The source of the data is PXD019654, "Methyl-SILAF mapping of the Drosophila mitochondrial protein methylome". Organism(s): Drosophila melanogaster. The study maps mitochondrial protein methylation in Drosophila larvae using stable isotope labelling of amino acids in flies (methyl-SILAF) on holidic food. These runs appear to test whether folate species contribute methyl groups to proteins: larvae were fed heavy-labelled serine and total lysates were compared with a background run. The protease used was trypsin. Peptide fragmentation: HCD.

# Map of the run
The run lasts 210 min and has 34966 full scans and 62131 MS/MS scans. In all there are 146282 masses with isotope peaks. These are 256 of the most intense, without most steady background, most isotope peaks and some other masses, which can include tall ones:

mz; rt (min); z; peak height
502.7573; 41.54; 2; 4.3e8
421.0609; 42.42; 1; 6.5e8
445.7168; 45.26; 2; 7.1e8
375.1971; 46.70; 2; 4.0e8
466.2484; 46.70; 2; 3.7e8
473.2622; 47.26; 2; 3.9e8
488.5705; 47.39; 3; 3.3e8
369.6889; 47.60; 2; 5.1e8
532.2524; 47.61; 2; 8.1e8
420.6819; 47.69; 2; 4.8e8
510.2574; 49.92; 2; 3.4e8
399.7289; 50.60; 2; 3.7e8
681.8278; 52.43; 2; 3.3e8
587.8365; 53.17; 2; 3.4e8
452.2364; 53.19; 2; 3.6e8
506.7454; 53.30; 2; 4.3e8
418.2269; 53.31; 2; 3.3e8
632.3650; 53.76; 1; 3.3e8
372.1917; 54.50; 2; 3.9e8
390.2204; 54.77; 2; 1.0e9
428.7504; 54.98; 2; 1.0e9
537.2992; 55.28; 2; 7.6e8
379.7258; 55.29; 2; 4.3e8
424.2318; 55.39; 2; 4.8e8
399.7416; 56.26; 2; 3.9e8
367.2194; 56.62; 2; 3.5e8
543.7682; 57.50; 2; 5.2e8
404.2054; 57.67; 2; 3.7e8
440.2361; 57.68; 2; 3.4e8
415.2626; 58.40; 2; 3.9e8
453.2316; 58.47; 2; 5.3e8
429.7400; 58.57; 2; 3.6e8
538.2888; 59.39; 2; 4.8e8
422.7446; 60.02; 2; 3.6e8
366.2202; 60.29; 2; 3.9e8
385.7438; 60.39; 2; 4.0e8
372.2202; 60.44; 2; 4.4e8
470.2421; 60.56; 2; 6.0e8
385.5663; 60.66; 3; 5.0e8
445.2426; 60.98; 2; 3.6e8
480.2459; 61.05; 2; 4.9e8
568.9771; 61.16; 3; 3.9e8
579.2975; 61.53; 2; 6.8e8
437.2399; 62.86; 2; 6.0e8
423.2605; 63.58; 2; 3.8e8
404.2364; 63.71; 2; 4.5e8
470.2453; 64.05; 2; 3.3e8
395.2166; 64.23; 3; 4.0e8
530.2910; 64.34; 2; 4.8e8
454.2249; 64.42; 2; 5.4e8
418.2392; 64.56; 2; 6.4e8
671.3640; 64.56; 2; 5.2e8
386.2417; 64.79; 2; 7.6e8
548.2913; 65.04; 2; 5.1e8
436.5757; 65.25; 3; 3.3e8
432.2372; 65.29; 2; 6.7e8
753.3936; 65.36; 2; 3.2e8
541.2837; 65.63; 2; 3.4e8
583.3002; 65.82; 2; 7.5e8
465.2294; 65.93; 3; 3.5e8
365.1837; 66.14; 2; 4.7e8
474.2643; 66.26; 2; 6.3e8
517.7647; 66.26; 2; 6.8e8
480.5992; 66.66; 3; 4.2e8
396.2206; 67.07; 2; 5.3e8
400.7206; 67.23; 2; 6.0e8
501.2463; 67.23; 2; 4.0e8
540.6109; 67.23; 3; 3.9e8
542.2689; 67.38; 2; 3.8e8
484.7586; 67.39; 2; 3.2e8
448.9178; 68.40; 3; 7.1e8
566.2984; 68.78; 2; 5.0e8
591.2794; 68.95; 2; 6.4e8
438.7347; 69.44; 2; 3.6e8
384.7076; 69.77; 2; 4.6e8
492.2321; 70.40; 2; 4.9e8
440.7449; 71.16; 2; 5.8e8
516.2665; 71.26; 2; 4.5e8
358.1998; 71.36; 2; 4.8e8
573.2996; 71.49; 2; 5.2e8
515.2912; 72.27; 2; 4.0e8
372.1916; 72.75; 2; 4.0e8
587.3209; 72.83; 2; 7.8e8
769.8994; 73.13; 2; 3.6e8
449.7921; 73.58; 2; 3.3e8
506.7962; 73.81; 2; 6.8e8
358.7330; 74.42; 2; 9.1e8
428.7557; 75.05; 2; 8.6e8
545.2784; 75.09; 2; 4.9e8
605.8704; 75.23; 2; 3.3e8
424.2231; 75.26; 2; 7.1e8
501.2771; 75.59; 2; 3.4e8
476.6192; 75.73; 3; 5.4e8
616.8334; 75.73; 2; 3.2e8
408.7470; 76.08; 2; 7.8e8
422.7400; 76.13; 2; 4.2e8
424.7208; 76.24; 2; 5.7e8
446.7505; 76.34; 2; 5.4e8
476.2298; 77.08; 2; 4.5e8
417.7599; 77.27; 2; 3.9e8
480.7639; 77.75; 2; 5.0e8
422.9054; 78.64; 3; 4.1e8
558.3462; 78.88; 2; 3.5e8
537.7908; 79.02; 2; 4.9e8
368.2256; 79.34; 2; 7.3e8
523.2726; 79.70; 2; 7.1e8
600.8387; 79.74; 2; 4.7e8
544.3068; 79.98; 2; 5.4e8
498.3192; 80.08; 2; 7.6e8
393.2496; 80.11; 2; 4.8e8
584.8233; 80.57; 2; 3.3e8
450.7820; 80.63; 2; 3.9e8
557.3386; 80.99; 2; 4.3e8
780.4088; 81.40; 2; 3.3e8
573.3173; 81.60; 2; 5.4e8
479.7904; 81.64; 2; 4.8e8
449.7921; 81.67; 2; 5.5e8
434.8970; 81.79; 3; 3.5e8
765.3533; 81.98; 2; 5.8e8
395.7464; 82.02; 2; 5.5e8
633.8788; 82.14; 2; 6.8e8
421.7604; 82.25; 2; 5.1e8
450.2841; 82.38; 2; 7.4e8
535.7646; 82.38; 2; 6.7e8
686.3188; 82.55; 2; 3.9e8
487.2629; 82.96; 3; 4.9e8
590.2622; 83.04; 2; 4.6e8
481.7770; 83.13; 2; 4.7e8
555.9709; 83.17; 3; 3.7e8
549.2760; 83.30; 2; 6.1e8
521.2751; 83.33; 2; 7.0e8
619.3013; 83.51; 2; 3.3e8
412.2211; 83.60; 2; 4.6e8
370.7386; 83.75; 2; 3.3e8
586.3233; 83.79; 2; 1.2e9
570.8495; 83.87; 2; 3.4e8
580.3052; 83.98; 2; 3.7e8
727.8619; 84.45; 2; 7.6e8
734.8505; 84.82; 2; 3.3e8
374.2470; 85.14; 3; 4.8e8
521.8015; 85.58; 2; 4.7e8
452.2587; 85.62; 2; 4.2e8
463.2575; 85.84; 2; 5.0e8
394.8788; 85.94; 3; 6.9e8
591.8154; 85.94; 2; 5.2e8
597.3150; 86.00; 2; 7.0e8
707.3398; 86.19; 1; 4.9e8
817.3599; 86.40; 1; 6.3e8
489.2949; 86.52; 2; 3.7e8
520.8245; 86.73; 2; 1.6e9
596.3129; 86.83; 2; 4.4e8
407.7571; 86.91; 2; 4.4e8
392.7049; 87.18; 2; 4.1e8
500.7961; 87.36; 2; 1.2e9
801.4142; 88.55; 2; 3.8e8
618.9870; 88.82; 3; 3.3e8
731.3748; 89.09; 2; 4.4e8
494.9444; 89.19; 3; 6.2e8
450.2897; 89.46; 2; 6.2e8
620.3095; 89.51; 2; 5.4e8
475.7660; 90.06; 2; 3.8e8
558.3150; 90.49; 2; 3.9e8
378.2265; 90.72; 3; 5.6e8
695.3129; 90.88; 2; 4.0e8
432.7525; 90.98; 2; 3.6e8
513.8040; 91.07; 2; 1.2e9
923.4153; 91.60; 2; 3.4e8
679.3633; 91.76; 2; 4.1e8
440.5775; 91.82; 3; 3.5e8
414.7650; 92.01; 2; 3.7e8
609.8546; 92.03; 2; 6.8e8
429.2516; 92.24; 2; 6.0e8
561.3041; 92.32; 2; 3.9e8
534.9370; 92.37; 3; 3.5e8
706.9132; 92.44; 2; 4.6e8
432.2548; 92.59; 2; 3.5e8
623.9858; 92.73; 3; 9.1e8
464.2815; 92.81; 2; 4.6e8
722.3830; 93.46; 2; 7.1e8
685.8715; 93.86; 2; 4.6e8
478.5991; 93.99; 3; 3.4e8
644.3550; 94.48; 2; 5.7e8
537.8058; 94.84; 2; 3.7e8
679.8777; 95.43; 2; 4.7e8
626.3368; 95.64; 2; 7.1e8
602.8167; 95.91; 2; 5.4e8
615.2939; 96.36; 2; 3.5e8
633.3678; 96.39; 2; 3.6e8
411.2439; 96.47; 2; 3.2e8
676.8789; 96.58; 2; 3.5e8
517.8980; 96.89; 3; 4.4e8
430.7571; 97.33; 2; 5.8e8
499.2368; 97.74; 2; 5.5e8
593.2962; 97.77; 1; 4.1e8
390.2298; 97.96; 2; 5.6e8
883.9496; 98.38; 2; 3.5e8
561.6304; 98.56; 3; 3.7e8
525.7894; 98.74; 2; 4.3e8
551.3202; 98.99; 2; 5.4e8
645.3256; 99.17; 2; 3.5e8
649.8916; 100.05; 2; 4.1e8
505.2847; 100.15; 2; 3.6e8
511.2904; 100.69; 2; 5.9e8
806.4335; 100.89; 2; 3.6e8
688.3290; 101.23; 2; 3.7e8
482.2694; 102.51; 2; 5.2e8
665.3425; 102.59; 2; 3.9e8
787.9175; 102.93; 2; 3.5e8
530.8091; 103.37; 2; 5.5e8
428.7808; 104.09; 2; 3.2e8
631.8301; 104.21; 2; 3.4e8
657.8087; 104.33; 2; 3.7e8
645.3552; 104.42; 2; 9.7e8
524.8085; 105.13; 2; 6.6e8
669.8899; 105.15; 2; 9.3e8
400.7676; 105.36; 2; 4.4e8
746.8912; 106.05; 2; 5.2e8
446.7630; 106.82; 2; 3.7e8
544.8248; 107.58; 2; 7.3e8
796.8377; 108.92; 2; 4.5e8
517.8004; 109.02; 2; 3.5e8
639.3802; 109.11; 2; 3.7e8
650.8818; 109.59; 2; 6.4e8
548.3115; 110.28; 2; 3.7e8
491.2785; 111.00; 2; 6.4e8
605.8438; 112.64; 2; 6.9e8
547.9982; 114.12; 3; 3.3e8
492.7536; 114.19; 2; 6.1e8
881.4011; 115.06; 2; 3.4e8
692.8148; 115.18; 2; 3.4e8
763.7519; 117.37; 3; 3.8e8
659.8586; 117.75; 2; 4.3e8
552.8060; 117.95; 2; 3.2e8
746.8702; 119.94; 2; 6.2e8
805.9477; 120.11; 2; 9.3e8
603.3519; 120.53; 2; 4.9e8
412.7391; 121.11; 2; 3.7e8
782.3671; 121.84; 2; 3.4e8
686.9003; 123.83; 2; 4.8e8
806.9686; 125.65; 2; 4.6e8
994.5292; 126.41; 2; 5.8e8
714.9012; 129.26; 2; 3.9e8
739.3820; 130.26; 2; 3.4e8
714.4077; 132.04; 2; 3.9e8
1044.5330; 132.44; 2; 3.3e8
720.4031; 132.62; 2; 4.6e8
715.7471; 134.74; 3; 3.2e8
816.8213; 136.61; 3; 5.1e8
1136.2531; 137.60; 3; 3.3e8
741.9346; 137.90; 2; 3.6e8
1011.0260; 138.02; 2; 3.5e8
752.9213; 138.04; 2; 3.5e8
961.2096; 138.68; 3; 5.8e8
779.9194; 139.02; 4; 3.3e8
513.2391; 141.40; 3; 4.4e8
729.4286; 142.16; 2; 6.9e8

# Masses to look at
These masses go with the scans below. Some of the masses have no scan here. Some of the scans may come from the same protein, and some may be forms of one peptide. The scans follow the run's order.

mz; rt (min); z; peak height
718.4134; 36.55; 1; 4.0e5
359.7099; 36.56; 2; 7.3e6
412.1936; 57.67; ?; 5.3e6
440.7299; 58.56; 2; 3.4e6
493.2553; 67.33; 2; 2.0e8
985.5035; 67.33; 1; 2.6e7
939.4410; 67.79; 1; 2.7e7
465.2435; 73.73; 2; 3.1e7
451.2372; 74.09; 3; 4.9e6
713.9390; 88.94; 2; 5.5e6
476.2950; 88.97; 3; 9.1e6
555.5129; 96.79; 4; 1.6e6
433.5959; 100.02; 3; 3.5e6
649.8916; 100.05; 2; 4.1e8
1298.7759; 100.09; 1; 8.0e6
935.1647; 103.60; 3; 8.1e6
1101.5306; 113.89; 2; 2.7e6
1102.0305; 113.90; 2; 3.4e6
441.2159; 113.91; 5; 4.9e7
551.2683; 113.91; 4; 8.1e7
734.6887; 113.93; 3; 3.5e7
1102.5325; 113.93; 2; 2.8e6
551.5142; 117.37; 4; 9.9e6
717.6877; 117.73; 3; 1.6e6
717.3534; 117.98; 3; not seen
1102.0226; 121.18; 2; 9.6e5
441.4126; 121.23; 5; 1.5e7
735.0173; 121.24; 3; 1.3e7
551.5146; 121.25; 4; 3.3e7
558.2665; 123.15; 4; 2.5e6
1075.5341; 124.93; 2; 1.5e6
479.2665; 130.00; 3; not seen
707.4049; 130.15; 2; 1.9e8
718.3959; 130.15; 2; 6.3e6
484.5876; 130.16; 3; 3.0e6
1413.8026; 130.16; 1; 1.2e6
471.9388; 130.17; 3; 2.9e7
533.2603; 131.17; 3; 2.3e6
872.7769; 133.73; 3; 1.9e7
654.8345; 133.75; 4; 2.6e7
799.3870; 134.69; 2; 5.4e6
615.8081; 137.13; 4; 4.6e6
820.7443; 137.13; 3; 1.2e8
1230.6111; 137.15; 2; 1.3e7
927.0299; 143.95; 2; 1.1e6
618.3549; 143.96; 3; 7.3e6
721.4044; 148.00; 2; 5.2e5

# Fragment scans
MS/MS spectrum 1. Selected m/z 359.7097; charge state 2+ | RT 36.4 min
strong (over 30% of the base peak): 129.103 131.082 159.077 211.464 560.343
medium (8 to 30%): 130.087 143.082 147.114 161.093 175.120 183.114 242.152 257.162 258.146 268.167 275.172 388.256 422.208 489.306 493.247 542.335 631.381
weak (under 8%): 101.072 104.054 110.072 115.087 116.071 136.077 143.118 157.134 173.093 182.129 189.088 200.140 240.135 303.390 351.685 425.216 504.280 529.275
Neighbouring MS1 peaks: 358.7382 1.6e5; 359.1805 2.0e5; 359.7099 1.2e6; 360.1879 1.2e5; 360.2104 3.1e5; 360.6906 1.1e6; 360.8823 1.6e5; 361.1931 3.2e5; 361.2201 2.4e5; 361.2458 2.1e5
Putative IDs:
  SAATLQK - 0.99
Assignments: y1 = 147.114, y2 = 275.172, y3 = 388.256, y4 = 489.306, y5 = 560.343, y6 = 631.381, b2 = 159.077, y1-H2O = 129.103, y1-NH3 = 130.087, y2-H2O = 257.162, y2-NH3 = 258.146, y5-H2O = 542.335, a2 = 131.082, internal AA-CO = 115.087, internal AA = 143.082, internal AT = 173.093, internal LQ = 242.152, immonium Q = 101.072

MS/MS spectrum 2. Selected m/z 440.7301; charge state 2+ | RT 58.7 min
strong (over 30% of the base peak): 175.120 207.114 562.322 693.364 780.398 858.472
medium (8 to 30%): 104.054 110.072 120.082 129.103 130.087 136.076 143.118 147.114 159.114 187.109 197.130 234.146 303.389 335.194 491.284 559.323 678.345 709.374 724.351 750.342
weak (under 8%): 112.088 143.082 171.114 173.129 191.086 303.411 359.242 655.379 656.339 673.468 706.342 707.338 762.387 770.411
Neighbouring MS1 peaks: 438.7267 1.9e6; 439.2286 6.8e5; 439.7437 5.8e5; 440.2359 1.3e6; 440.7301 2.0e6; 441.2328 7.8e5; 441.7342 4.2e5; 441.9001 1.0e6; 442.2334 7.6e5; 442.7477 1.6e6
Putative IDs:
  LGEAEIAR, carrying a sodium ion in place of a proton (+21.982 Da) at an undetermined site - 0.40
  anything else - 0.60
Assignments: y1 = 175.120, y3 = 359.242, y5 = 559.323, b2 = 171.114, b7 = 706.342, y7-NH3 = 750.342, a2 = 143.118, a7 = 678.345, immonium R-NH3 = 112.088

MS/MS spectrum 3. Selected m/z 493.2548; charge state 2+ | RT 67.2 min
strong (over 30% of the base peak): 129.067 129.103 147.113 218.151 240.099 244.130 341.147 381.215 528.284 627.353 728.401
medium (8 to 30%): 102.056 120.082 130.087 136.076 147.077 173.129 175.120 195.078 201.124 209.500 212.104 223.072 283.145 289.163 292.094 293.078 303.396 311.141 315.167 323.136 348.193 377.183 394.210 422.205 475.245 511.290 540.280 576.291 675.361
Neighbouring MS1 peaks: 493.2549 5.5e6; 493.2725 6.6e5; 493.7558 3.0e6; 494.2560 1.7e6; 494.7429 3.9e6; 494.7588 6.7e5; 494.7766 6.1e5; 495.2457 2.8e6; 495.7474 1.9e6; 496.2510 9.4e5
Putative IDs:
  EQTVFYAK - 0.99
Assignments: y1 = 147.113, y2 = 218.151, y3 = 381.215, y4 = 528.284, y5 = 627.353, y6 = 728.401, y1-H2O = 129.103, y1-NH3 = 130.087, y2-NH3 = 201.124, b2-H2O = 240.099, b3-H2O = 341.147, a1 = 102.056, internal FY-CO = 283.145, internal FY = 311.141, internal TVF = 348.193, immonium F = 120.082, immonium Y = 136.076

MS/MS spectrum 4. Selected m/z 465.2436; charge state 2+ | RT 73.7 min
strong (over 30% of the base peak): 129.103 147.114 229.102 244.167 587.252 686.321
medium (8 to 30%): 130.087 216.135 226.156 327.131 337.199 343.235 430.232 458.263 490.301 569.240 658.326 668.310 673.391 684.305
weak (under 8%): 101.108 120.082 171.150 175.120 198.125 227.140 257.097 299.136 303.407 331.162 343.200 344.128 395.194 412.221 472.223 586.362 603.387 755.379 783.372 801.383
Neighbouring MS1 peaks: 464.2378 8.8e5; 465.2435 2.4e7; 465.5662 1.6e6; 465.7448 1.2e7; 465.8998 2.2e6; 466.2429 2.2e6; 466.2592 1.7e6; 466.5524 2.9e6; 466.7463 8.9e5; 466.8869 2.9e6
Putative IDs:
  C[Pyro-carbamidomethyl]LSKDVPK - 0.75
  anything else - 0.25
Assignments: y1 = 147.114, y2 = 244.167, y3 = 343.235, y4 = 458.263, y5 = 586.362, y6 = 673.391, y6^2+ = 337.199, b2 = 257.097, b3 = 344.128, b4 = 472.223, b5 = 587.252, b6 = 686.321, b7 = 783.372, y1-H2O = 129.103, y1-NH3 = 130.087, y2-H2O = 226.156, y2-NH3 = 227.140, b5-H2O = 569.240, b6-H2O = 668.310, a2 = 229.102, a6 = 658.326, a7 = 755.379, internal SK-H2O = 198.125, internal SK = 216.135, internal SKD = 331.162, internal KDV = 343.200, internal SKDV = 430.232, immonium K = 101.108

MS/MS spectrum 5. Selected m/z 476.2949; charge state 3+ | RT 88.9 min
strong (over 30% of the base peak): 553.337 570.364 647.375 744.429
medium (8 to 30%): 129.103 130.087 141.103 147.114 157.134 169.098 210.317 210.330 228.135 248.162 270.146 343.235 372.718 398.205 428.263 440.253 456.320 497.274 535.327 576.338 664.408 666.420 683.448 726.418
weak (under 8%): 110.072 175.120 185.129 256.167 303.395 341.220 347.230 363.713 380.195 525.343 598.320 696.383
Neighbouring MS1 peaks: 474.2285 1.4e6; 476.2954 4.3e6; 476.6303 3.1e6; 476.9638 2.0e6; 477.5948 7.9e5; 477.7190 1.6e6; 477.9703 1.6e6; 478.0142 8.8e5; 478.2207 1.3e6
Putative IDs:
  KTLLNIPATQVTK - 0.99
Assignments: y1 = 147.114, y2 = 248.162, y3 = 347.230, y5 = 576.338, y6 = 647.375, y7 = 744.429, y7^2+ = 372.718, b3 = 343.235, b4 = 456.320, b5 = 570.364, b6 = 683.448, y1-H2O = 129.103, y1-NH3 = 130.087, y7-H2O = 726.418, y7-H2O^2+ = 363.713, b5-NH3 = 553.337, b6-NH3 = 666.420, internal PA-CO = 141.103, internal PA = 169.098, internal LN = 228.135, internal PAT = 270.146, internal LLN = 341.220, internal PATQ = 398.205, internal PATQV = 497.274, internal PATQVT = 598.320

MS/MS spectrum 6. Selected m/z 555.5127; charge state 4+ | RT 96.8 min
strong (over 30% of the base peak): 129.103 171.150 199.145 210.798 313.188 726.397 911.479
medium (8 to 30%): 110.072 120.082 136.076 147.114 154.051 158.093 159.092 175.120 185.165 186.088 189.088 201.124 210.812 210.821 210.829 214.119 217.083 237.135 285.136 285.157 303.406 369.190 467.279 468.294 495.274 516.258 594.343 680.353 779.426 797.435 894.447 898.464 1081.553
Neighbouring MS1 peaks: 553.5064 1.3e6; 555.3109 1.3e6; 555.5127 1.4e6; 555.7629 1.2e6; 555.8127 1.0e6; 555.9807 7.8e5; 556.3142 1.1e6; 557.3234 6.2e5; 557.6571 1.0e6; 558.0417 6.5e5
Putative IDs: no reliable match

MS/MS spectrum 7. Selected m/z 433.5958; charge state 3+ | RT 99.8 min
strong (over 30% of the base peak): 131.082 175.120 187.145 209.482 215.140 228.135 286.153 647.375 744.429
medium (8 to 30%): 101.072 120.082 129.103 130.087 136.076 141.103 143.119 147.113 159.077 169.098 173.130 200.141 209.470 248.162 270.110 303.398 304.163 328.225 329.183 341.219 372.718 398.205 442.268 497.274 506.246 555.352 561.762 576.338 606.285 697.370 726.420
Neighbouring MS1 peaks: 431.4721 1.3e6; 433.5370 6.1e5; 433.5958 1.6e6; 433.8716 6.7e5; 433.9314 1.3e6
Compared with scan 5, this peptide measures about 128.10 Da lighter. The peaks in common include that scan's y1, y2, y5, y6, y7 and y7^2+. Shifted by that mass: scan 5's b3 to 215.140 (b2 here), b4 to 328.225 (b3 here), b5 to 442.268 (b4 here), b6 to 555.352 (b5 here).
Putative IDs:
  TLLNIPATQVTK - 0.99
Assignments: y1 = 147.113, y2 = 248.162, y5 = 576.338, y6 = 647.375, y7 = 744.429, y7^2+ = 372.718, b2 = 215.140, b3 = 328.225, b4 = 442.268, b5 = 555.352, y1-H2O = 129.103, y1-NH3 = 130.087, y7-H2O = 726.420, a2 = 187.145, internal TQV = 329.183, internal LLN = 341.219, internal PATQ = 398.205, internal PATQV = 497.274, immonium Q = 101.072

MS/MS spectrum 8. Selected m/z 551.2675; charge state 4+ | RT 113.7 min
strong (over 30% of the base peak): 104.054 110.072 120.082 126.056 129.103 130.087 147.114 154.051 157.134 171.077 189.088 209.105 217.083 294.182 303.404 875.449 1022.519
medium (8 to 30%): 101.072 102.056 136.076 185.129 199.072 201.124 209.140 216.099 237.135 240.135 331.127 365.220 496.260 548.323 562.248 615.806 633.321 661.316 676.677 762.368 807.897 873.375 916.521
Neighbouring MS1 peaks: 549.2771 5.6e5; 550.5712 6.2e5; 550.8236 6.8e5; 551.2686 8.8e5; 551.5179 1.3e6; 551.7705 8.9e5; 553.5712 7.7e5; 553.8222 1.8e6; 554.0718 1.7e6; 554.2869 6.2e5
Putative IDs:
  SENEKNNGVAHFLEHMAFK - 0.99
Assignments: y1 = 147.114, y2 = 294.182, y3 = 365.220, y4 = 496.260, y5 = 633.321, y6 = 762.368, y7 = 875.449, y8 = 1022.519, y10^2+ = 615.806, y14^2+ = 807.897, b2 = 217.083, b3 = 331.127, b8 = 873.375, y1-H2O = 129.103, y1-NH3 = 130.087, b2-H2O = 199.072, a2 = 189.088, internal AH = 209.105, immonium E = 102.056, immonium M = 104.054, immonium H = 110.072, immonium F = 120.082

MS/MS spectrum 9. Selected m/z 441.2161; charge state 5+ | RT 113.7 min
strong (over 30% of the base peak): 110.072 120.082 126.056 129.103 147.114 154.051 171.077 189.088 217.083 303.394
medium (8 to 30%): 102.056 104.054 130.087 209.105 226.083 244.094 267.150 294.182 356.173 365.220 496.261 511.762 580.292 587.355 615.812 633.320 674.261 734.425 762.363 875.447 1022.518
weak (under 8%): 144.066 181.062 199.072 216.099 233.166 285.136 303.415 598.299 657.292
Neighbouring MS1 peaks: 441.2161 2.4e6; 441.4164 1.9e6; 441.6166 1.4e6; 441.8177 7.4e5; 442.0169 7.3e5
Same neutral mass as scan 8, in a different charge state and at about the same time. Shared peaks include that scan's y2, y3, y4, y5, y6, y7, y8 and y10^2+.
Putative IDs:
  SENEKNNGVAHFLEHMAFK - 0.99
Assignments: y1 = 147.114, y2 = 294.182, y3 = 365.220, y4 = 496.261, y5 = 633.320, y6 = 762.363, y7 = 875.447, y8 = 1022.518, y8^2+ = 511.762, y9^2+ = 580.292, y10^2+ = 615.812, b2 = 217.083, y1-H2O = 129.103, y1-NH3 = 130.087, b2-H2O = 199.072, a2 = 189.088, internal AH = 209.105, internal EN-CO = 216.099, internal EN-H2O = 226.083, internal EN = 244.094, internal HF = 285.136, internal AHF = 356.173, immonium E = 102.056, immonium M = 104.054, immonium H = 110.072, immonium F = 120.082

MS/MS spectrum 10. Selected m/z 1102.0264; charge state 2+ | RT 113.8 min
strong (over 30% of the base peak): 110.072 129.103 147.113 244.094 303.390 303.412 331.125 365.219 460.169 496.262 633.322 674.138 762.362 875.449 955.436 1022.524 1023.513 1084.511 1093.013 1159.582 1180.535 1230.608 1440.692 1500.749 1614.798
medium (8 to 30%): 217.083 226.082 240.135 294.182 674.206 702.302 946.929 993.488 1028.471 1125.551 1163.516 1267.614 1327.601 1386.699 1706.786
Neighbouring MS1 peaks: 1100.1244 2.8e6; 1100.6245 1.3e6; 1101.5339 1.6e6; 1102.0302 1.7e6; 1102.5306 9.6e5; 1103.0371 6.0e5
Putative IDs:
  SENEKNNGVAHFLEHMAFK at M+1 - 0.99
Assignments: y1 = 147.113, y2 = 294.182, y3 = 365.219, y4 = 496.262, y5 = 633.322, y6 = 762.362, y7 = 875.449, y8 = 1022.524, y9 = 1159.582, y10 = 1230.608, y12 = 1386.699, y13 = 1500.749, y14 = 1614.798, y17^2+ = 993.488, b2 = 217.083, b3 = 331.125, b4 = 460.169, b6 = 702.302, b11 = 1180.535, b12 = 1327.601, b13 = 1440.692, b15 = 1706.786, b18^2+ = 1028.471, y1-H2O = 129.103, b11-NH3 = 1163.516, parent-NH3^2+ = 1093.013, internal EN-H2O = 226.082, internal EN = 244.094, immonium H = 110.072

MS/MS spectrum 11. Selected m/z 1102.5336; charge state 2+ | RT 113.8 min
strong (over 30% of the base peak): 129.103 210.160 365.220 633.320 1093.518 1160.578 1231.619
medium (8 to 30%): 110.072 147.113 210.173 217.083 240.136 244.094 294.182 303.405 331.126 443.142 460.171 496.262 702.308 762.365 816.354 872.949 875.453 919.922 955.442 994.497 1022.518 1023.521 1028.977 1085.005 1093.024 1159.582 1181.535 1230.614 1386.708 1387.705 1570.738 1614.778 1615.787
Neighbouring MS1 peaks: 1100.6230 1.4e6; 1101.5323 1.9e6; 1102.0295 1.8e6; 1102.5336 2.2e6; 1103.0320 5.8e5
Putative IDs:
  SENEKNNGVAHFLEHMAFK at M+2 - 0.90
  SENEKNN[Deamidated]GVAHFLEHMAFK at M+1 - 0.10
A deamidated peptide is hard to tell from a heavier isotope of the unmodified one.
Assignments (top candidate): y1 = 147.113, y2 = 294.182, y3 = 365.220, y4 = 496.262, y5 = 633.320, y6 = 762.365, y7 = 875.453, y8 = 1022.518, y9 = 1159.582, y10 = 1230.614, y12 = 1386.708, b2 = 217.083, b3 = 331.126, b4 = 460.171, b6 = 702.308, b7 = 816.354, y1-H2O = 129.103, b4-NH3 = 443.142, parent-NH3^2+ = 1093.024, internal EN = 244.094, immonium H = 110.072, y8 M+1 = 1023.521, parent-NH3^2+ M+1 = 1093.518, y9 M+1 = 1160.578, y10 M+1 = 1231.619, y12 M+1 = 1387.705

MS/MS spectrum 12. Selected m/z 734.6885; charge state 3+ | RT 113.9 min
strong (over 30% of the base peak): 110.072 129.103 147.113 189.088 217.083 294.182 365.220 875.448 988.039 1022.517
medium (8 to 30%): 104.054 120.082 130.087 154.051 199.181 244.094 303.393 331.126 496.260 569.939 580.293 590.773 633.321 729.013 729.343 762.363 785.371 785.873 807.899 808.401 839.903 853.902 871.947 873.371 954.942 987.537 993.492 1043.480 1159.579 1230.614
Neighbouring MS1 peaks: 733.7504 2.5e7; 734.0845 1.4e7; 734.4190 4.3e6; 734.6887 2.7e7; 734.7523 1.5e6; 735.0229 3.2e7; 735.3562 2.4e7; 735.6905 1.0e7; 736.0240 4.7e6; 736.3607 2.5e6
The same neutral mass as scan 9, in a different charge state and at about the same time. Recurring here: scan 9's y2, y3, y4, y5, y6, y7, y8 and y9^2+.
Putative IDs:
  SENEKNNGVAHFLEHMAFK - 0.99
Assignments: y1 = 147.113, y2 = 294.182, y3 = 365.220, y4 = 496.260, y5 = 633.321, y6 = 762.363, y7 = 875.448, y8 = 1022.517, y9 = 1159.579, y9^2+ = 580.293, y10 = 1230.614, y14^2+ = 807.899, y15^2+ = 871.947, y17^2+ = 993.492, b2 = 217.083, b3 = 331.126, b8 = 873.371, b10 = 1043.480, b11^2+ = 590.773, b14^2+ = 785.371, b15^2+ = 853.902, b17^2+ = 954.942, y1-H2O = 129.103, y1-NH3 = 130.087, a2 = 189.088, parent-NH3^3+ = 729.013, internal EN = 244.094, immonium M = 104.054, immonium H = 110.072, immonium F = 120.082, parent-NH3^3+ M+1 = 729.343, b14^2+ M+1 = 785.873, y14^2+ M+1 = 808.401

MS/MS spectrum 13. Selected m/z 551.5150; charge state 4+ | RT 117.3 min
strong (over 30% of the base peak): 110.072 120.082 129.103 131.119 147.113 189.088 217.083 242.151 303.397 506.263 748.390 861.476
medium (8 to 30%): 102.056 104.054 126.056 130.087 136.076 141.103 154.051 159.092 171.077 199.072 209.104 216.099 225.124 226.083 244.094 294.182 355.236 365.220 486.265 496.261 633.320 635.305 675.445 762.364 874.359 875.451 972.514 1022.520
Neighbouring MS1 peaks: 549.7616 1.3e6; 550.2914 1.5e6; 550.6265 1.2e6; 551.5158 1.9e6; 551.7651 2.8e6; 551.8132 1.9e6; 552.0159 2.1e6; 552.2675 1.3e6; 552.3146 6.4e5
Compared with scan 9, this peptide measures about 0.99 Da heavier. Recurring here: that scan's y1, y2, y3, y4, y5, y6, y7 and y8.
Putative IDs:
  SENEKNN[Deamidated]GVAHFLEHMAFK - 0.70
  SENEKN[Deamidated]NGVAHFLEHMAFK - 0.15
  SEN[Deamidated]EKNNGVAHFLEHMAFK - 0.10
These differ only in where the modification sits.
Assignments (top candidate): y1 = 147.113, y2 = 294.182, y3 = 365.220, y4 = 496.261, y5 = 633.320, y6 = 762.364, y7 = 875.451, y8 = 1022.520, b2 = 217.083, b8 = 874.359, y1-H2O = 129.103, y1-NH3 = 130.087, b2-H2O = 199.072, a2 = 189.088, internal AH = 209.104, internal EN-CO = 216.099, internal EN-H2O = 226.083, internal EN = 244.094, immonium E = 102.056, immonium M = 104.054, immonium H = 110.072, immonium F = 120.082

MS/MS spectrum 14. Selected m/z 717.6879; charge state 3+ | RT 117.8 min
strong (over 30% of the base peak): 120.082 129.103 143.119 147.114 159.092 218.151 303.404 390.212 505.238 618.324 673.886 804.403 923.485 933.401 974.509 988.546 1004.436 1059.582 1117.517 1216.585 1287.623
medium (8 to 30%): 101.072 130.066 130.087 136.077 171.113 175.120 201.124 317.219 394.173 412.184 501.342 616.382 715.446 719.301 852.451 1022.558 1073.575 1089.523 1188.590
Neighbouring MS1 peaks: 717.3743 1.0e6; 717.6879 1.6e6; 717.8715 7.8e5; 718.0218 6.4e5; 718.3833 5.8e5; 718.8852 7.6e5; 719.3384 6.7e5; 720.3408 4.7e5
Putative IDs:
  VASEDSGASTATVGLWIDAGSR at M+1 - 0.90
Assignments: y1 = 175.120, y4 = 390.212, y5 = 505.238, y6 = 618.324, y7 = 804.403, y9 = 974.509, y10 = 1073.575, b2 = 171.113, a2 = 143.119, immonium W = 159.092

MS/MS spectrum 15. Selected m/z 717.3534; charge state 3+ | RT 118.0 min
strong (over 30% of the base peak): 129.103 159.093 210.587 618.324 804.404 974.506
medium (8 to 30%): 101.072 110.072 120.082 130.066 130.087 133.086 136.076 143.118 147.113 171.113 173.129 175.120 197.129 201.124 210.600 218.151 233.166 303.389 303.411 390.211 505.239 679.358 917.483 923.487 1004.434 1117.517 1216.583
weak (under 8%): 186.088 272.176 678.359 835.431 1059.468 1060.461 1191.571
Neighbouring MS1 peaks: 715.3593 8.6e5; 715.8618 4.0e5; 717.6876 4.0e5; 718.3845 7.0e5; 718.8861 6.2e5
Putative IDs:
  VASEDSGASTATVGLWIDAGSR - 0.90
Assignments: y1 = 175.120, y4 = 390.211, y5 = 505.239, y6 = 618.324, y7 = 804.404, y8 = 917.483, y9 = 974.506, b2 = 171.113, b12-H2O = 1059.468, a2 = 143.118, immonium W = 159.093

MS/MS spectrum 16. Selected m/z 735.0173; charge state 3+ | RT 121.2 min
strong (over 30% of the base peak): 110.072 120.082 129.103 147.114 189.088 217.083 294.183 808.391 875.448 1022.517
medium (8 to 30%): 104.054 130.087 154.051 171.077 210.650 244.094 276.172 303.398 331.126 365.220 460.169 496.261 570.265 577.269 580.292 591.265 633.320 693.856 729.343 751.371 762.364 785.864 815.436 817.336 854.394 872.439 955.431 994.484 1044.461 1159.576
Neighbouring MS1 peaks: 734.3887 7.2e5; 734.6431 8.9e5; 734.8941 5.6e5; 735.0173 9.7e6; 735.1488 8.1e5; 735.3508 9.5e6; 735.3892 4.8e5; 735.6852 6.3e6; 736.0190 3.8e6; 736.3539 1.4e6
Against scan 9, the neutral mass is about 0.99 Da heavier. The peaks in common include that scan's y2, y3, y4, y5, y6, y7, y8 and y9^2+.
Putative IDs:
  SENEKNN[Deamidated]GVAHFLEHMAFK - 0.98
Assignments: y1 = 147.114, y2 = 294.183, y3 = 365.220, y4 = 496.261, y5 = 633.320, y6 = 762.364, y7 = 875.448, y8 = 1022.517, y9 = 1159.576, y9^2+ = 580.292, y12^2+ = 693.856, y13^2+ = 751.371, y14^2+ = 808.391, y15^2+ = 872.439, b2 = 217.083, b3 = 331.126, b4 = 460.169, b7 = 817.336, b10 = 1044.461, b11^2+ = 591.265, b14^2+ = 785.864, b15^2+ = 854.394, b17^2+ = 955.431, y1-H2O = 129.103, y1-NH3 = 130.087, y2-H2O = 276.172, a2 = 189.088, parent-NH3^3+ = 729.343, internal EN = 244.094, immonium M = 104.054, immonium H = 110.072, immonium F = 120.082

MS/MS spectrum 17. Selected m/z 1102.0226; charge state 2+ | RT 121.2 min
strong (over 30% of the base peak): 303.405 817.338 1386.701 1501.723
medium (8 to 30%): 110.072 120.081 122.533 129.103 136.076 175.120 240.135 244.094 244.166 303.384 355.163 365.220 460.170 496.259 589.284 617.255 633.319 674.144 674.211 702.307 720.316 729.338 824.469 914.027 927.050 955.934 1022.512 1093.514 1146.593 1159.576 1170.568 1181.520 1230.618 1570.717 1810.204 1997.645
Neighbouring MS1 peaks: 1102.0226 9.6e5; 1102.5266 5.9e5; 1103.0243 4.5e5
Same neutral mass as scan 16, in a different charge state and at about the same time. Shared peaks include scan 16's b4, b7, y3, y4, y5, y8 and y9.
Putative IDs:
  SENEKNN[Deamidated]GVAHFLEHMAFK - 0.99
Assignments: y3 = 365.220, y4 = 496.259, y5 = 633.319, y8 = 1022.512, y9 = 1159.576, y10 = 1230.618, y12 = 1386.701, y13 = 1501.723, b4 = 460.170, b6 = 702.307, b7 = 817.338, b11 = 1181.520, b14 = 1570.717, y1-H2O = 129.103, parent-NH3^2+ = 1093.514, internal EN = 244.094, immonium H = 110.072, immonium F = 120.081

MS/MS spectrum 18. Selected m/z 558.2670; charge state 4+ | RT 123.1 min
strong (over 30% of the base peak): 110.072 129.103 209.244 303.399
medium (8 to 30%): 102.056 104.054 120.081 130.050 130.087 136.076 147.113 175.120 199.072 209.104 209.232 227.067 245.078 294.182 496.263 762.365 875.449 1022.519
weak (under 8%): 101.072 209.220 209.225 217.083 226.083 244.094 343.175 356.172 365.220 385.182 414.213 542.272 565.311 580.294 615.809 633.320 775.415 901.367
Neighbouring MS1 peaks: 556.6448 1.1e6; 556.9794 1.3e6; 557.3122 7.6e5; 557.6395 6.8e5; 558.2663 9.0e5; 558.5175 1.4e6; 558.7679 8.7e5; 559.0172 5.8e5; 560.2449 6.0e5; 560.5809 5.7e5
Against scan 9, this peptide measures about 27.99 Da heavier. Recurring here: scan 9's y3, y4, y5, y6, y7, y8, y9^2+ and y10^2+. Shifted by that mass: that scan's b2 to 245.078.
Putative IDs:
  [Formyl]-SENEKNNGVAHFLEHMAFK - 0.80
  anything else - 0.20
Assignments: y1 = 147.113, y2 = 294.182, y3 = 365.220, y4 = 496.263, y5 = 633.320, y6 = 762.365, y7 = 875.449, y8 = 1022.519, y9^2+ = 580.294, y10^2+ = 615.809, b2 = 245.078, b8 = 901.367, y1-H2O = 129.103, y1-NH3 = 130.087, b2-H2O = 227.067, a2 = 217.083, internal AHF = 356.172, internal NNGV = 385.182, internal KNNG = 414.213, immonium E = 102.056, immonium M = 104.054, immonium H = 110.072, immonium F = 120.081

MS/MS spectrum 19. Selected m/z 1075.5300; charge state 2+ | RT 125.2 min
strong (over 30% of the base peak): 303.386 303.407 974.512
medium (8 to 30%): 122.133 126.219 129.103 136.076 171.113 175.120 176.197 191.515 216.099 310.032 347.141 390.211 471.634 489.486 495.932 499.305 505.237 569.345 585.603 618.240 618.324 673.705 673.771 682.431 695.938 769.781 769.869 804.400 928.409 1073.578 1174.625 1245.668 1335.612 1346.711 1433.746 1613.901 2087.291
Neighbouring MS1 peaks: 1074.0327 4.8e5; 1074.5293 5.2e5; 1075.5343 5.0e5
The same neutral mass as scan 15, at another charge, but 7 min later. The peaks in common include that scan's b2, y1, y4, y5, y6, y7 and y9.
Putative IDs:
  VASEDSGASTATVGLWIDAGSR - 0.99
Assignments: y1 = 175.120, y4 = 390.211, y5 = 505.237, y6 = 618.324, y7 = 804.400, y9 = 974.512, y10 = 1073.578, y11 = 1174.625, y12 = 1245.668, y13 = 1346.711, y14 = 1433.746, b2 = 171.113, internal SGA = 216.099

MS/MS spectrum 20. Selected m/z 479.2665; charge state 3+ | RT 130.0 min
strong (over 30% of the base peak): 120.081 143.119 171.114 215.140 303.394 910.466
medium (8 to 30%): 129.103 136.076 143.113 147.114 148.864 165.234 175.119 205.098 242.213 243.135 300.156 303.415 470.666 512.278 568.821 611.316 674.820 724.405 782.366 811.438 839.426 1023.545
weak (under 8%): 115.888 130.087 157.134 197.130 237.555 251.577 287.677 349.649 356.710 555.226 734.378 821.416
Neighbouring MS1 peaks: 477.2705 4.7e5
Putative IDs:
  AVEILADIIQNSK, carrying a sodium ion in place of a proton (+21.982 Da) at an undetermined site - 0.90
Assignments: y1 = 147.114, y7 = 839.426, y8 = 910.466, y9 = 1023.545, y9^2+ = 512.278, y10^2+ = 568.821, b2 = 171.114, b3 = 300.156, b7 = 734.378, y1-H2O = 129.103, y1-NH3 = 130.087, y7-H2O = 821.416, a2 = 143.119, internal EI-CO = 215.140, internal EI = 243.135

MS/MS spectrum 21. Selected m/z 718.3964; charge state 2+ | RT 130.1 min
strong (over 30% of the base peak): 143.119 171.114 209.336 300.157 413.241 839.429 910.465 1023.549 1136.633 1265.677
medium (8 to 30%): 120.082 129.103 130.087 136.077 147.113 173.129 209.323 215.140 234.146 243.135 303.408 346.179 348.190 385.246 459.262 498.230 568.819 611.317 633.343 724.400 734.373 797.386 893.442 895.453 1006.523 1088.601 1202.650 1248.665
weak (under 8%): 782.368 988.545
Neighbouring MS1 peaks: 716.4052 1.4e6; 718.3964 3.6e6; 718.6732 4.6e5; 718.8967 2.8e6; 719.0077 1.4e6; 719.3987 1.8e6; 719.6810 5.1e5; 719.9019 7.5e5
Same neutral mass and time as scan 20, whose b2, b3, b7, y7, y8, y9 and y10^2+ are here too. So it is probably the same peptide, though this scan can't settle it alone.
Putative IDs: unidentified

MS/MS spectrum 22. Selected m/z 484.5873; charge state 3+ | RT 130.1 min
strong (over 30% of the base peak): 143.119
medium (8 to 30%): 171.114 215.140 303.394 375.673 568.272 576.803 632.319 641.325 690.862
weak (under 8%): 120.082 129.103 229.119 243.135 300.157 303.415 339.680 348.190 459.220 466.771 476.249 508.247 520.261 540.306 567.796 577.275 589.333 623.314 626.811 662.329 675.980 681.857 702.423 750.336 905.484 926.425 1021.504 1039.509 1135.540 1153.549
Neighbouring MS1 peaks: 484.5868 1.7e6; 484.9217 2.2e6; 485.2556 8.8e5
Relative to scan 20, this peptide measures about 15.96 Da heavier. The peaks in common include scan 20's b2 and b3. Shifted by that mass, divided by the ion's charge: scan 20's b7 to 750.336, y8 to 926.425, y9 to 1039.509, y9^2+ to 520.261, y10^2+ to 576.803.
Putative IDs:
  AVEILADIIQNSK, carrying a calcium ion in place of two protons (+37.947 Da) at an undetermined site - 0.90
Assignments: y3 = 348.190, y4 = 476.249, y5 = 589.333, y6 = 702.423, y8 = 926.425, y9 = 1039.509, y9^2+ = 520.261, y10^2+ = 576.803, y11^2+ = 641.325, y12^2+ = 690.862, b2 = 171.114, b3 = 300.157, b7 = 750.336, y1-H2O = 129.103, y4-NH3 = 459.220, y9-H2O = 1021.504, y10-H2O^2+ = 567.796, y11-H2O^2+ = 632.319, y12-H2O^2+ = 681.857, a2 = 143.119, internal EI-CO = 215.140, internal VE = 229.119, internal EI = 243.135

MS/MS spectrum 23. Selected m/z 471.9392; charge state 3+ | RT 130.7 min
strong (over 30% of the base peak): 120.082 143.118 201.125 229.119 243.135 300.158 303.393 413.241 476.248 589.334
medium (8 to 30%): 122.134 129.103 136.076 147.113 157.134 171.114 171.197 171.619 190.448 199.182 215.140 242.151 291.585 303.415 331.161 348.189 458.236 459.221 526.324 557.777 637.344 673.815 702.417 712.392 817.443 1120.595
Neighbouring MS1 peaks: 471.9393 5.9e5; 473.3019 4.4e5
Against scan 20, this peptide measures about 21.98 Da lighter. Recurring here: scan 20's b2, b3 and y1. Moved by the same mass: that scan's b7 to 712.392, y7 to 817.443.
Putative IDs:
  AVEILADIIQNSK - 0.99
Assignments: y1 = 147.113, y3 = 348.189, y4 = 476.248, y5 = 589.334, y6 = 702.417, y7 = 817.443, b2 = 171.114, b3 = 300.158, b4 = 413.241, b5 = 526.324, b7 = 712.392, y1-H2O = 129.103, y3-NH3 = 331.161, y4-H2O = 458.236, y4-NH3 = 459.221, a2 = 143.118, internal VE-CO = 201.125, internal EI-CO = 215.140, internal VE = 229.119, internal IQ = 242.151, internal EI = 243.135

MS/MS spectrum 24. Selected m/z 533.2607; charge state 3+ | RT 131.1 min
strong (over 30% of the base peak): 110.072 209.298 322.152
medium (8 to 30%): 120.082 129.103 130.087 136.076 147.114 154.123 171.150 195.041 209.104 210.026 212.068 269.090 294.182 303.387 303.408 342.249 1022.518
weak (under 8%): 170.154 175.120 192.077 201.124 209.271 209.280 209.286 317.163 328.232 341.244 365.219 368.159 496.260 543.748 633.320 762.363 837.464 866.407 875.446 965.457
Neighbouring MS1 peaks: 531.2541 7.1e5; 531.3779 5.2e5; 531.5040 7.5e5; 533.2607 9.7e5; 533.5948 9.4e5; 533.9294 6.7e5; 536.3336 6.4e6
Putative IDs:
  N[Ammonia-loss]NGVAHFLEHMAFK - 0.35
  NN[Ammonia-loss]GVAHFLEHMAFK - 0.35
  anything else - 0.30
These differ only in where the modification sits.
Assignments (top candidate): y1 = 147.114, y2 = 294.182, y3 = 365.219, y4 = 496.260, y5 = 633.320, y5^2+ = 317.163, y6 = 762.363, y7 = 875.446, y8 = 1022.518, b2 = 212.068, b3 = 269.090, b4 = 368.159, b9 = 965.457, y1-H2O = 129.103, y1-NH3 = 130.087, b2-NH3 = 195.041, immonium H = 110.072, immonium F = 120.082

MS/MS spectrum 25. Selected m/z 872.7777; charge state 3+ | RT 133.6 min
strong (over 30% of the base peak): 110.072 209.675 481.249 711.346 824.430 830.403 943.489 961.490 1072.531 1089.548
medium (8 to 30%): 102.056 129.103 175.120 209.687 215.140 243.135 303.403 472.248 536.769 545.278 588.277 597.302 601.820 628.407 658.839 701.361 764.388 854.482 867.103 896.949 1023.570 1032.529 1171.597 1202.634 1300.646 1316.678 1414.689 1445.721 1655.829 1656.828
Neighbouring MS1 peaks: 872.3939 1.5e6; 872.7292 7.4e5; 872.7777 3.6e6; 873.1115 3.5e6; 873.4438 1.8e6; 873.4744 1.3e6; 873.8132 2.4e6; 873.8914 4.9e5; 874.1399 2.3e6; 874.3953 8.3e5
Putative IDs:
  RSQTDLELEVENLGAHLNAYTSR - 0.99
Assignments: y1 = 175.120, y5 = 597.302, y6 = 711.346, y7 = 824.430, y8 = 961.490, y8^2+ = 481.249, y9 = 1032.529, y10 = 1089.548, y10^2+ = 545.278, y11 = 1202.634, y11^2+ = 601.820, y12 = 1316.678, y12^2+ = 658.839, y13 = 1445.721, b5 = 588.277, b6 = 701.361, b7 = 830.403, b8 = 943.489, b8^2+ = 472.248, b9 = 1072.531, b9^2+ = 536.769, b10 = 1171.597, b11 = 1300.646, b12 = 1414.689, b13^2+ = 764.388, b15 = 1655.829, b16^2+ = 896.949, parent-NH3^3+ = 867.103, internal LE-CO = 215.140, internal LE = 243.135, immonium E = 102.056, immonium H = 110.072, b15 M+1 = 1656.828

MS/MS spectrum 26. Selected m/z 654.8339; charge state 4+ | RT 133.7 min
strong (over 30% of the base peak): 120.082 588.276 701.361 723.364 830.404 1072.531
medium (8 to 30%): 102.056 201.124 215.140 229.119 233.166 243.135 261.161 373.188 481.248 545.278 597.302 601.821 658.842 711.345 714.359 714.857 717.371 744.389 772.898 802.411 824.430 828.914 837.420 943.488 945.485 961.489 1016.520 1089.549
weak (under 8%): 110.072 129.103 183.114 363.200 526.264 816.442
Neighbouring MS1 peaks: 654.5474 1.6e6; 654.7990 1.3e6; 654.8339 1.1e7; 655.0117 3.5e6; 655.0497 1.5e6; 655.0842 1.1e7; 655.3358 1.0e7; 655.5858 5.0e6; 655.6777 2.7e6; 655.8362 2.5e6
Same neutral mass as scan 25, in a different charge state and at about the same time. The peaks in common include scan 25's y6, y7, y8, y8^2+, y10, y10^2+, y11^2+ and y12^2+.
Putative IDs:
  RSQTDLELEVENLGAHLNAYTSR - 0.99
Assignments: y3 = 363.200, y4 = 526.264, y5 = 597.302, y6 = 711.345, y7 = 824.430, y8 = 961.489, y8^2+ = 481.248, y10 = 1089.549, y10^2+ = 545.278, y11^2+ = 601.821, y12^2+ = 658.842, y13^2+ = 723.364, y14^2+ = 772.898, y15^2+ = 837.420, b5 = 588.276, b6 = 701.361, b7 = 830.404, b8 = 943.488, b9 = 1072.531, y13-H2O^2+ = 714.359, y13-NH3^2+ = 714.857, y15-NH3^2+ = 828.914, a7 = 802.411, internal DL-CO = 201.124, internal LE-CO = 215.140, internal DL = 229.119, internal LE = 243.135, immonium E = 102.056, immonium H = 110.072

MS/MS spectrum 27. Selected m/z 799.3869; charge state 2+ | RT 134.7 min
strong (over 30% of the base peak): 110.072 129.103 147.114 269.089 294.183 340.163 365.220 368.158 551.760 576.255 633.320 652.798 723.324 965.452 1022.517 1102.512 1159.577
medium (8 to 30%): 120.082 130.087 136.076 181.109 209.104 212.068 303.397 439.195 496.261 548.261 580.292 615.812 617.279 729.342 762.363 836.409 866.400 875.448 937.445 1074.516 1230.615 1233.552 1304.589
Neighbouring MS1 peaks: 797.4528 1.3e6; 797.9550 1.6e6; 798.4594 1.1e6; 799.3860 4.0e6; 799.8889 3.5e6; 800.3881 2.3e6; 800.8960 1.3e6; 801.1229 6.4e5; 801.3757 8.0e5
Putative IDs:
  N[Ammonia-loss]NGVAHFLEHMAFK - 0.35
  NN[Ammonia-loss]GVAHFLEHMAFK - 0.35
  anything else - 0.30
These differ only in where the modification sits.
Assignments (top candidate): y1 = 147.114, y2 = 294.183, y3 = 365.220, y4 = 496.261, y5 = 633.320, y6 = 762.363, y7 = 875.448, y8 = 1022.517, y9 = 1159.577, y9^2+ = 580.292, y10 = 1230.615, y10^2+ = 615.812, b2 = 212.068, b3 = 269.089, b4 = 368.158, b5 = 439.195, b6 = 576.255, b7 = 723.324, b8 = 836.409, b9 = 965.452, b10 = 1102.512, b10^2+ = 551.760, b11 = 1233.552, b11^2+ = 617.279, b12 = 1304.589, b12^2+ = 652.798, y1-H2O = 129.103, y1-NH3 = 130.087, a4 = 340.163, a6 = 548.261, a10 = 1074.516, internal AH-CO = 181.109, internal AH = 209.104, immonium H = 110.072, immonium F = 120.082

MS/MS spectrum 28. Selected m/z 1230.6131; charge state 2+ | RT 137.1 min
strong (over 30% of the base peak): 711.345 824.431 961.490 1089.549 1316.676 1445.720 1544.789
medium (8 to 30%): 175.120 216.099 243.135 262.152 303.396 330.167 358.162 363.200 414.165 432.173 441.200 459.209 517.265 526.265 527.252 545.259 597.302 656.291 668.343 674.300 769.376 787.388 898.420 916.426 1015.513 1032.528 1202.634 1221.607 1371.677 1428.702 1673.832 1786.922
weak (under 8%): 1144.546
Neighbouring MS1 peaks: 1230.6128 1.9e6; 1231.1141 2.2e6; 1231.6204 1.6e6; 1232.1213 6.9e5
Relative to scan 26, this peptide measures about 156.09 Da lighter. Recurring here: that scan's y3, y4, y5, y6, y7, y8 and y10. Shifted by that mass: scan 26's b5 to 432.173 (b4 here), b6 to 545.259 (b5 here), b7 to 674.300 (b6 here), b8 to 787.388 (b7 here), b9 to 916.426 (b8 here).
Putative IDs:
  SQTDLELEVENLGAHLNAYTSR - 0.99
Assignments: y1 = 175.120, y2 = 262.152, y3 = 363.200, y4 = 526.265, y5 = 597.302, y6 = 711.345, y7 = 824.431, y8 = 961.490, y9 = 1032.528, y10 = 1089.549, y11 = 1202.634, y12 = 1316.676, y13 = 1445.720, y14 = 1544.789, y15 = 1673.832, y16 = 1786.922, b2 = 216.099, b4 = 432.173, b5 = 545.259, b6 = 674.300, b7 = 787.388, b8 = 916.426, b10 = 1144.546, b12 = 1371.677, b13 = 1428.702, b4-H2O = 414.165, b5-H2O = 527.252, b6-H2O = 656.291, b7-H2O = 769.376, b8-H2O = 898.420, a5 = 517.265, parent-H2O^2+ = 1221.607, internal LE = 243.135, internal TDL = 330.167, internal DLE = 358.162, internal TDLE = 459.209

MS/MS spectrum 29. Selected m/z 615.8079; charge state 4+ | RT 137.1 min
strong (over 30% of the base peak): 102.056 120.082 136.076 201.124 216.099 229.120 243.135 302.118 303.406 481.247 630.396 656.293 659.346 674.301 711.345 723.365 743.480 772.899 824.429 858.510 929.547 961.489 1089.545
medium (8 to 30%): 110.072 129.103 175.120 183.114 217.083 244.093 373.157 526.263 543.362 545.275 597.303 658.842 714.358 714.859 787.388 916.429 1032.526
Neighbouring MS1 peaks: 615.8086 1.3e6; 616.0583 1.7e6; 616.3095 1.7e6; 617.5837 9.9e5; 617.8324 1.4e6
Same neutral mass as scan 28, at another charge and at about the same time. Shared peaks include scan 28's y1, y4, y5, y6, y7, y8, y9 and y10.
Putative IDs:
  SQTDLELEVENLGAHLNAYTSR - 0.99
Assignments: y1 = 175.120, y4 = 526.263, y5 = 597.303, y6 = 711.345, y7 = 824.429, y8 = 961.489, y8^2+ = 481.247, y9 = 1032.526, y10 = 1089.545, y10^2+ = 545.275, y12^2+ = 658.842, y13^2+ = 723.365, y14^2+ = 772.899, b2 = 216.099, b6 = 674.301, b7 = 787.388, b8 = 916.429, y13-H2O^2+ = 714.358, b6-H2O = 656.293, internal DL-CO = 201.124, internal TD = 217.083, internal DL = 229.120, internal LE = 243.135, internal EN = 244.093, immonium E = 102.056, immonium H = 110.072, immonium Y = 136.076, y12^2+ M+1 = 659.346, y13-H2O^2+ M+1 = 714.859

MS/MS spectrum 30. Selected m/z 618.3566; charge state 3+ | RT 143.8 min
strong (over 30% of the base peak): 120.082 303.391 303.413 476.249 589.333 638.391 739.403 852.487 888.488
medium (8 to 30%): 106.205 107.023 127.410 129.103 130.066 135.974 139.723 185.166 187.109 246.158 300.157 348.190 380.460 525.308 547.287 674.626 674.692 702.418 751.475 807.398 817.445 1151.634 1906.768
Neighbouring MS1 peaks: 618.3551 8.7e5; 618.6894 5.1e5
Against scan 23, the neutral mass is about 439.25 Da heavier. Recurring here: scan 23's y3, y4, y5, y6 and y7. Moved by the same mass: scan 23's b3 to 739.403 (b7 here), b4 to 852.487 (b8 here), b7 to 1151.634 (b11 here).
Putative IDs:
  DVPKAVEILADIIQNSK - 0.99
Assignments: y3 = 348.190, y4 = 476.249, y5 = 589.333, y6 = 702.418, y7 = 817.445, y8 = 888.488, b7 = 739.403, b8 = 852.487, b11 = 1151.634, y1-H2O = 129.103, a2 = 187.109, internal AVE = 300.157, internal PKAVE = 525.308, internal PKAVEI = 638.391

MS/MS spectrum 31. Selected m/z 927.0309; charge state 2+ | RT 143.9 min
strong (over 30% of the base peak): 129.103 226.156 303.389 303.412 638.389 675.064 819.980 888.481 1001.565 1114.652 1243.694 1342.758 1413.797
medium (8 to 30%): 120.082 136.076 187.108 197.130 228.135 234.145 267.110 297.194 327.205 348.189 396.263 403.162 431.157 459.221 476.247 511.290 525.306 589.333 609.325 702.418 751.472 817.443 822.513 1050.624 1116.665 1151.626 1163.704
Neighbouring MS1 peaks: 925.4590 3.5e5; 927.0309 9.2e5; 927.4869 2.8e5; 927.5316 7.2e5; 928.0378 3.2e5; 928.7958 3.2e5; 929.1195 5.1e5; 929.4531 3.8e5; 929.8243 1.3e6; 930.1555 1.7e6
Same neutral mass as scan 30, at another charge and at about the same time. Shared peaks include that scan's b11, y3, y4, y5, y6, y7 and y8.
Putative IDs:
  DVPKAVEILADIIQNSK - 0.99
Assignments: y2 = 234.145, y3 = 348.189, y4 = 476.247, y5 = 589.333, y6 = 702.418, y7 = 817.443, y8 = 888.481, y9 = 1001.565, y10 = 1114.652, y11 = 1243.694, y12 = 1342.758, y13 = 1413.797, y15^2+ = 819.980, b5 = 511.290, b11 = 1151.626, y1-H2O = 129.103, y4-NH3 = 459.221, a2 = 187.108, internal VP = 197.130, internal PK = 226.156, internal PKA = 297.194, internal VPKA = 396.263, internal PKAVE = 525.306, internal PKAVEI = 638.389

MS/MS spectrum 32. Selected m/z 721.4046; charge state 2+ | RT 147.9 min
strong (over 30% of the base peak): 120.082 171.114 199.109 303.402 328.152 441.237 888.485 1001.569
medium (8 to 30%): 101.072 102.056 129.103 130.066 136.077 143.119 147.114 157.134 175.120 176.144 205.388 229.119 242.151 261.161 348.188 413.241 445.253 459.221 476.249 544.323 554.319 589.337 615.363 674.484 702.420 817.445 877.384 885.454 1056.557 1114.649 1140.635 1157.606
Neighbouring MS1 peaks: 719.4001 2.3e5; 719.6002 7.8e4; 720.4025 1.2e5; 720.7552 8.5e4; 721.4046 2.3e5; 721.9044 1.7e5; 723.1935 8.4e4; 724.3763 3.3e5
Compared with scan 23, this peptide measures about 28.00 Da heavier. The peaks in common include that scan's y1, y3, y4, y5, y6 and y7. Shifted by that mass: scan 23's b2 to 199.109, b3 to 328.152, b4 to 441.237, b5 to 554.319.
Putative IDs:
  [Formyl]-AVEILADIIQNSK - 0.85
  anything else - 0.15
Assignments: y1 = 147.114, y3 = 348.188, y4 = 476.249, y5 = 589.337, y6 = 702.420, y7 = 817.445, y8 = 888.485, y9 = 1001.569, y10 = 1114.649, b2 = 199.109, b3 = 328.152, b4 = 441.237, b5 = 554.319, y1-H2O = 129.103, y4-NH3 = 459.221, a2 = 171.114, a4 = 413.241, internal VE = 229.119, internal IQ = 242.151, immonium Q = 101.072, immonium E = 102.056

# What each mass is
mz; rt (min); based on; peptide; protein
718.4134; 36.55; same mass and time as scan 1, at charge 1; SAATLQK; UQCR-C1
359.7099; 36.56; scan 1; SAATLQK; UQCR-C1
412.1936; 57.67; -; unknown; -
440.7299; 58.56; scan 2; LGEAEIAR + a sodium ion in place of a proton (+21.982 Da) (site open) (only a guess); UQCR-C1, if the peptide is right
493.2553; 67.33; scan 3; EQTVFYAK; UQCR-C1
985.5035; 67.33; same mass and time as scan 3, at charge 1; EQTVFYAK; UQCR-C1
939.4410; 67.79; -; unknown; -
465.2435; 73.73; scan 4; C[Pyro-carbamidomethyl]LSKDVPK (uncertain); UQCR-C1, if the peptide is right
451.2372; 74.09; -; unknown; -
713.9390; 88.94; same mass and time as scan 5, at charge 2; KTLLNIPATQVTK; UQCR-C1
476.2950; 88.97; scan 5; KTLLNIPATQVTK; UQCR-C1
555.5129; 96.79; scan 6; unknown; -
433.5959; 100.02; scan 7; TLLNIPATQVTK; UQCR-C1
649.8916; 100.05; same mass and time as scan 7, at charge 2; TLLNIPATQVTK; UQCR-C1
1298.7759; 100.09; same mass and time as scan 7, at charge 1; TLLNIPATQVTK; UQCR-C1
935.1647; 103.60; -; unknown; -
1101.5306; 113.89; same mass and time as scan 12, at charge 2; SENEKNNGVAHFLEHMAFK; UQCR-C1
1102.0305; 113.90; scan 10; SENEKNNGVAHFLEHMAFK at M+1; UQCR-C1
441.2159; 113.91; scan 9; SENEKNNGVAHFLEHMAFK; UQCR-C1
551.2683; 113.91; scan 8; SENEKNNGVAHFLEHMAFK; UQCR-C1
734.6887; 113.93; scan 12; SENEKNNGVAHFLEHMAFK; UQCR-C1
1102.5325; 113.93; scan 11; SENEKNNGVAHFLEHMAFK at M+2; UQCR-C1
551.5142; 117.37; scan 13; SENEKNN[Deamidated]GVAHFLEHMAFK (site uncertain); UQCR-C1
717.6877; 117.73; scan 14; VASEDSGASTATVGLWIDAGSR at M+1; UQCR-C1
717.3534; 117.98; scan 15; VASEDSGASTATVGLWIDAGSR; UQCR-C1
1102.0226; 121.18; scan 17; SENEKNN[Deamidated]GVAHFLEHMAFK; UQCR-C1
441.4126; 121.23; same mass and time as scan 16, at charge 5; SENEKNN[Deamidated]GVAHFLEHMAFK; UQCR-C1
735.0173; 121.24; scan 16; SENEKNN[Deamidated]GVAHFLEHMAFK; UQCR-C1
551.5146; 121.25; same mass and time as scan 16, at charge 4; SENEKNN[Deamidated]GVAHFLEHMAFK; UQCR-C1
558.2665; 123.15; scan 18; [Formyl]-SENEKNNGVAHFLEHMAFK (uncertain); UQCR-C1, if the peptide is right
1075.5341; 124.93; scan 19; VASEDSGASTATVGLWIDAGSR; UQCR-C1
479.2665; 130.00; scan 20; AVEILADIIQNSK, carrying a sodium ion in place of a proton (+21.982 Da) at an undetermined site; UQCR-C1
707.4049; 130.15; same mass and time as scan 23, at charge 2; AVEILADIIQNSK; UQCR-C1
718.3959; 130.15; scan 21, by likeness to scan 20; AVEILADIIQNSK + a sodium ion in place of a proton (+21.982 Da) (site open); UQCR-C1
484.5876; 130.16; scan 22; AVEILADIIQNSK, carrying a calcium ion in place of two protons (+37.947 Da) at an undetermined site; UQCR-C1
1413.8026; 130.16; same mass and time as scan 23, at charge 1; AVEILADIIQNSK; UQCR-C1
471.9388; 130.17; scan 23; AVEILADIIQNSK; UQCR-C1
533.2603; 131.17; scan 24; N[Ammonia-loss]NGVAHFLEHMAFK (only a guess); UQCR-C1, if the peptide is right
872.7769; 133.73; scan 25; RSQTDLELEVENLGAHLNAYTSR; UQCR-C1
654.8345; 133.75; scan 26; RSQTDLELEVENLGAHLNAYTSR; UQCR-C1
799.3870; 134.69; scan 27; N[Ammonia-loss]NGVAHFLEHMAFK (only a guess); UQCR-C1, if the peptide is right
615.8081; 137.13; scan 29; SQTDLELEVENLGAHLNAYTSR; UQCR-C1
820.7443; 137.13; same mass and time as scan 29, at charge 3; SQTDLELEVENLGAHLNAYTSR; UQCR-C1
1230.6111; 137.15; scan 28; SQTDLELEVENLGAHLNAYTSR; UQCR-C1
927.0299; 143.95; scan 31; DVPKAVEILADIIQNSK; UQCR-C1
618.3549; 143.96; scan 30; DVPKAVEILADIIQNSK; UQCR-C1
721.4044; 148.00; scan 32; [Formyl]-AVEILADIIQNSK; UQCR-C1

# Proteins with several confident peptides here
- Scans 1, 3, 5, 7, 8, 9, 10, 11, 12, 13, 14, 15, 16, 17, 19, 20, 22, 23, 25, 26, 28, 29, 30, 31 and 32: 10 peptides of Mitochondrial-processing peptidase subunit beta (UQCR-C1, Q9VFF0). These scans cover residues 27-45, 52-92, 97-127 and 132-148 of its 470 residues. Scans 2, 4, 18, 24 and 27 may belong here too.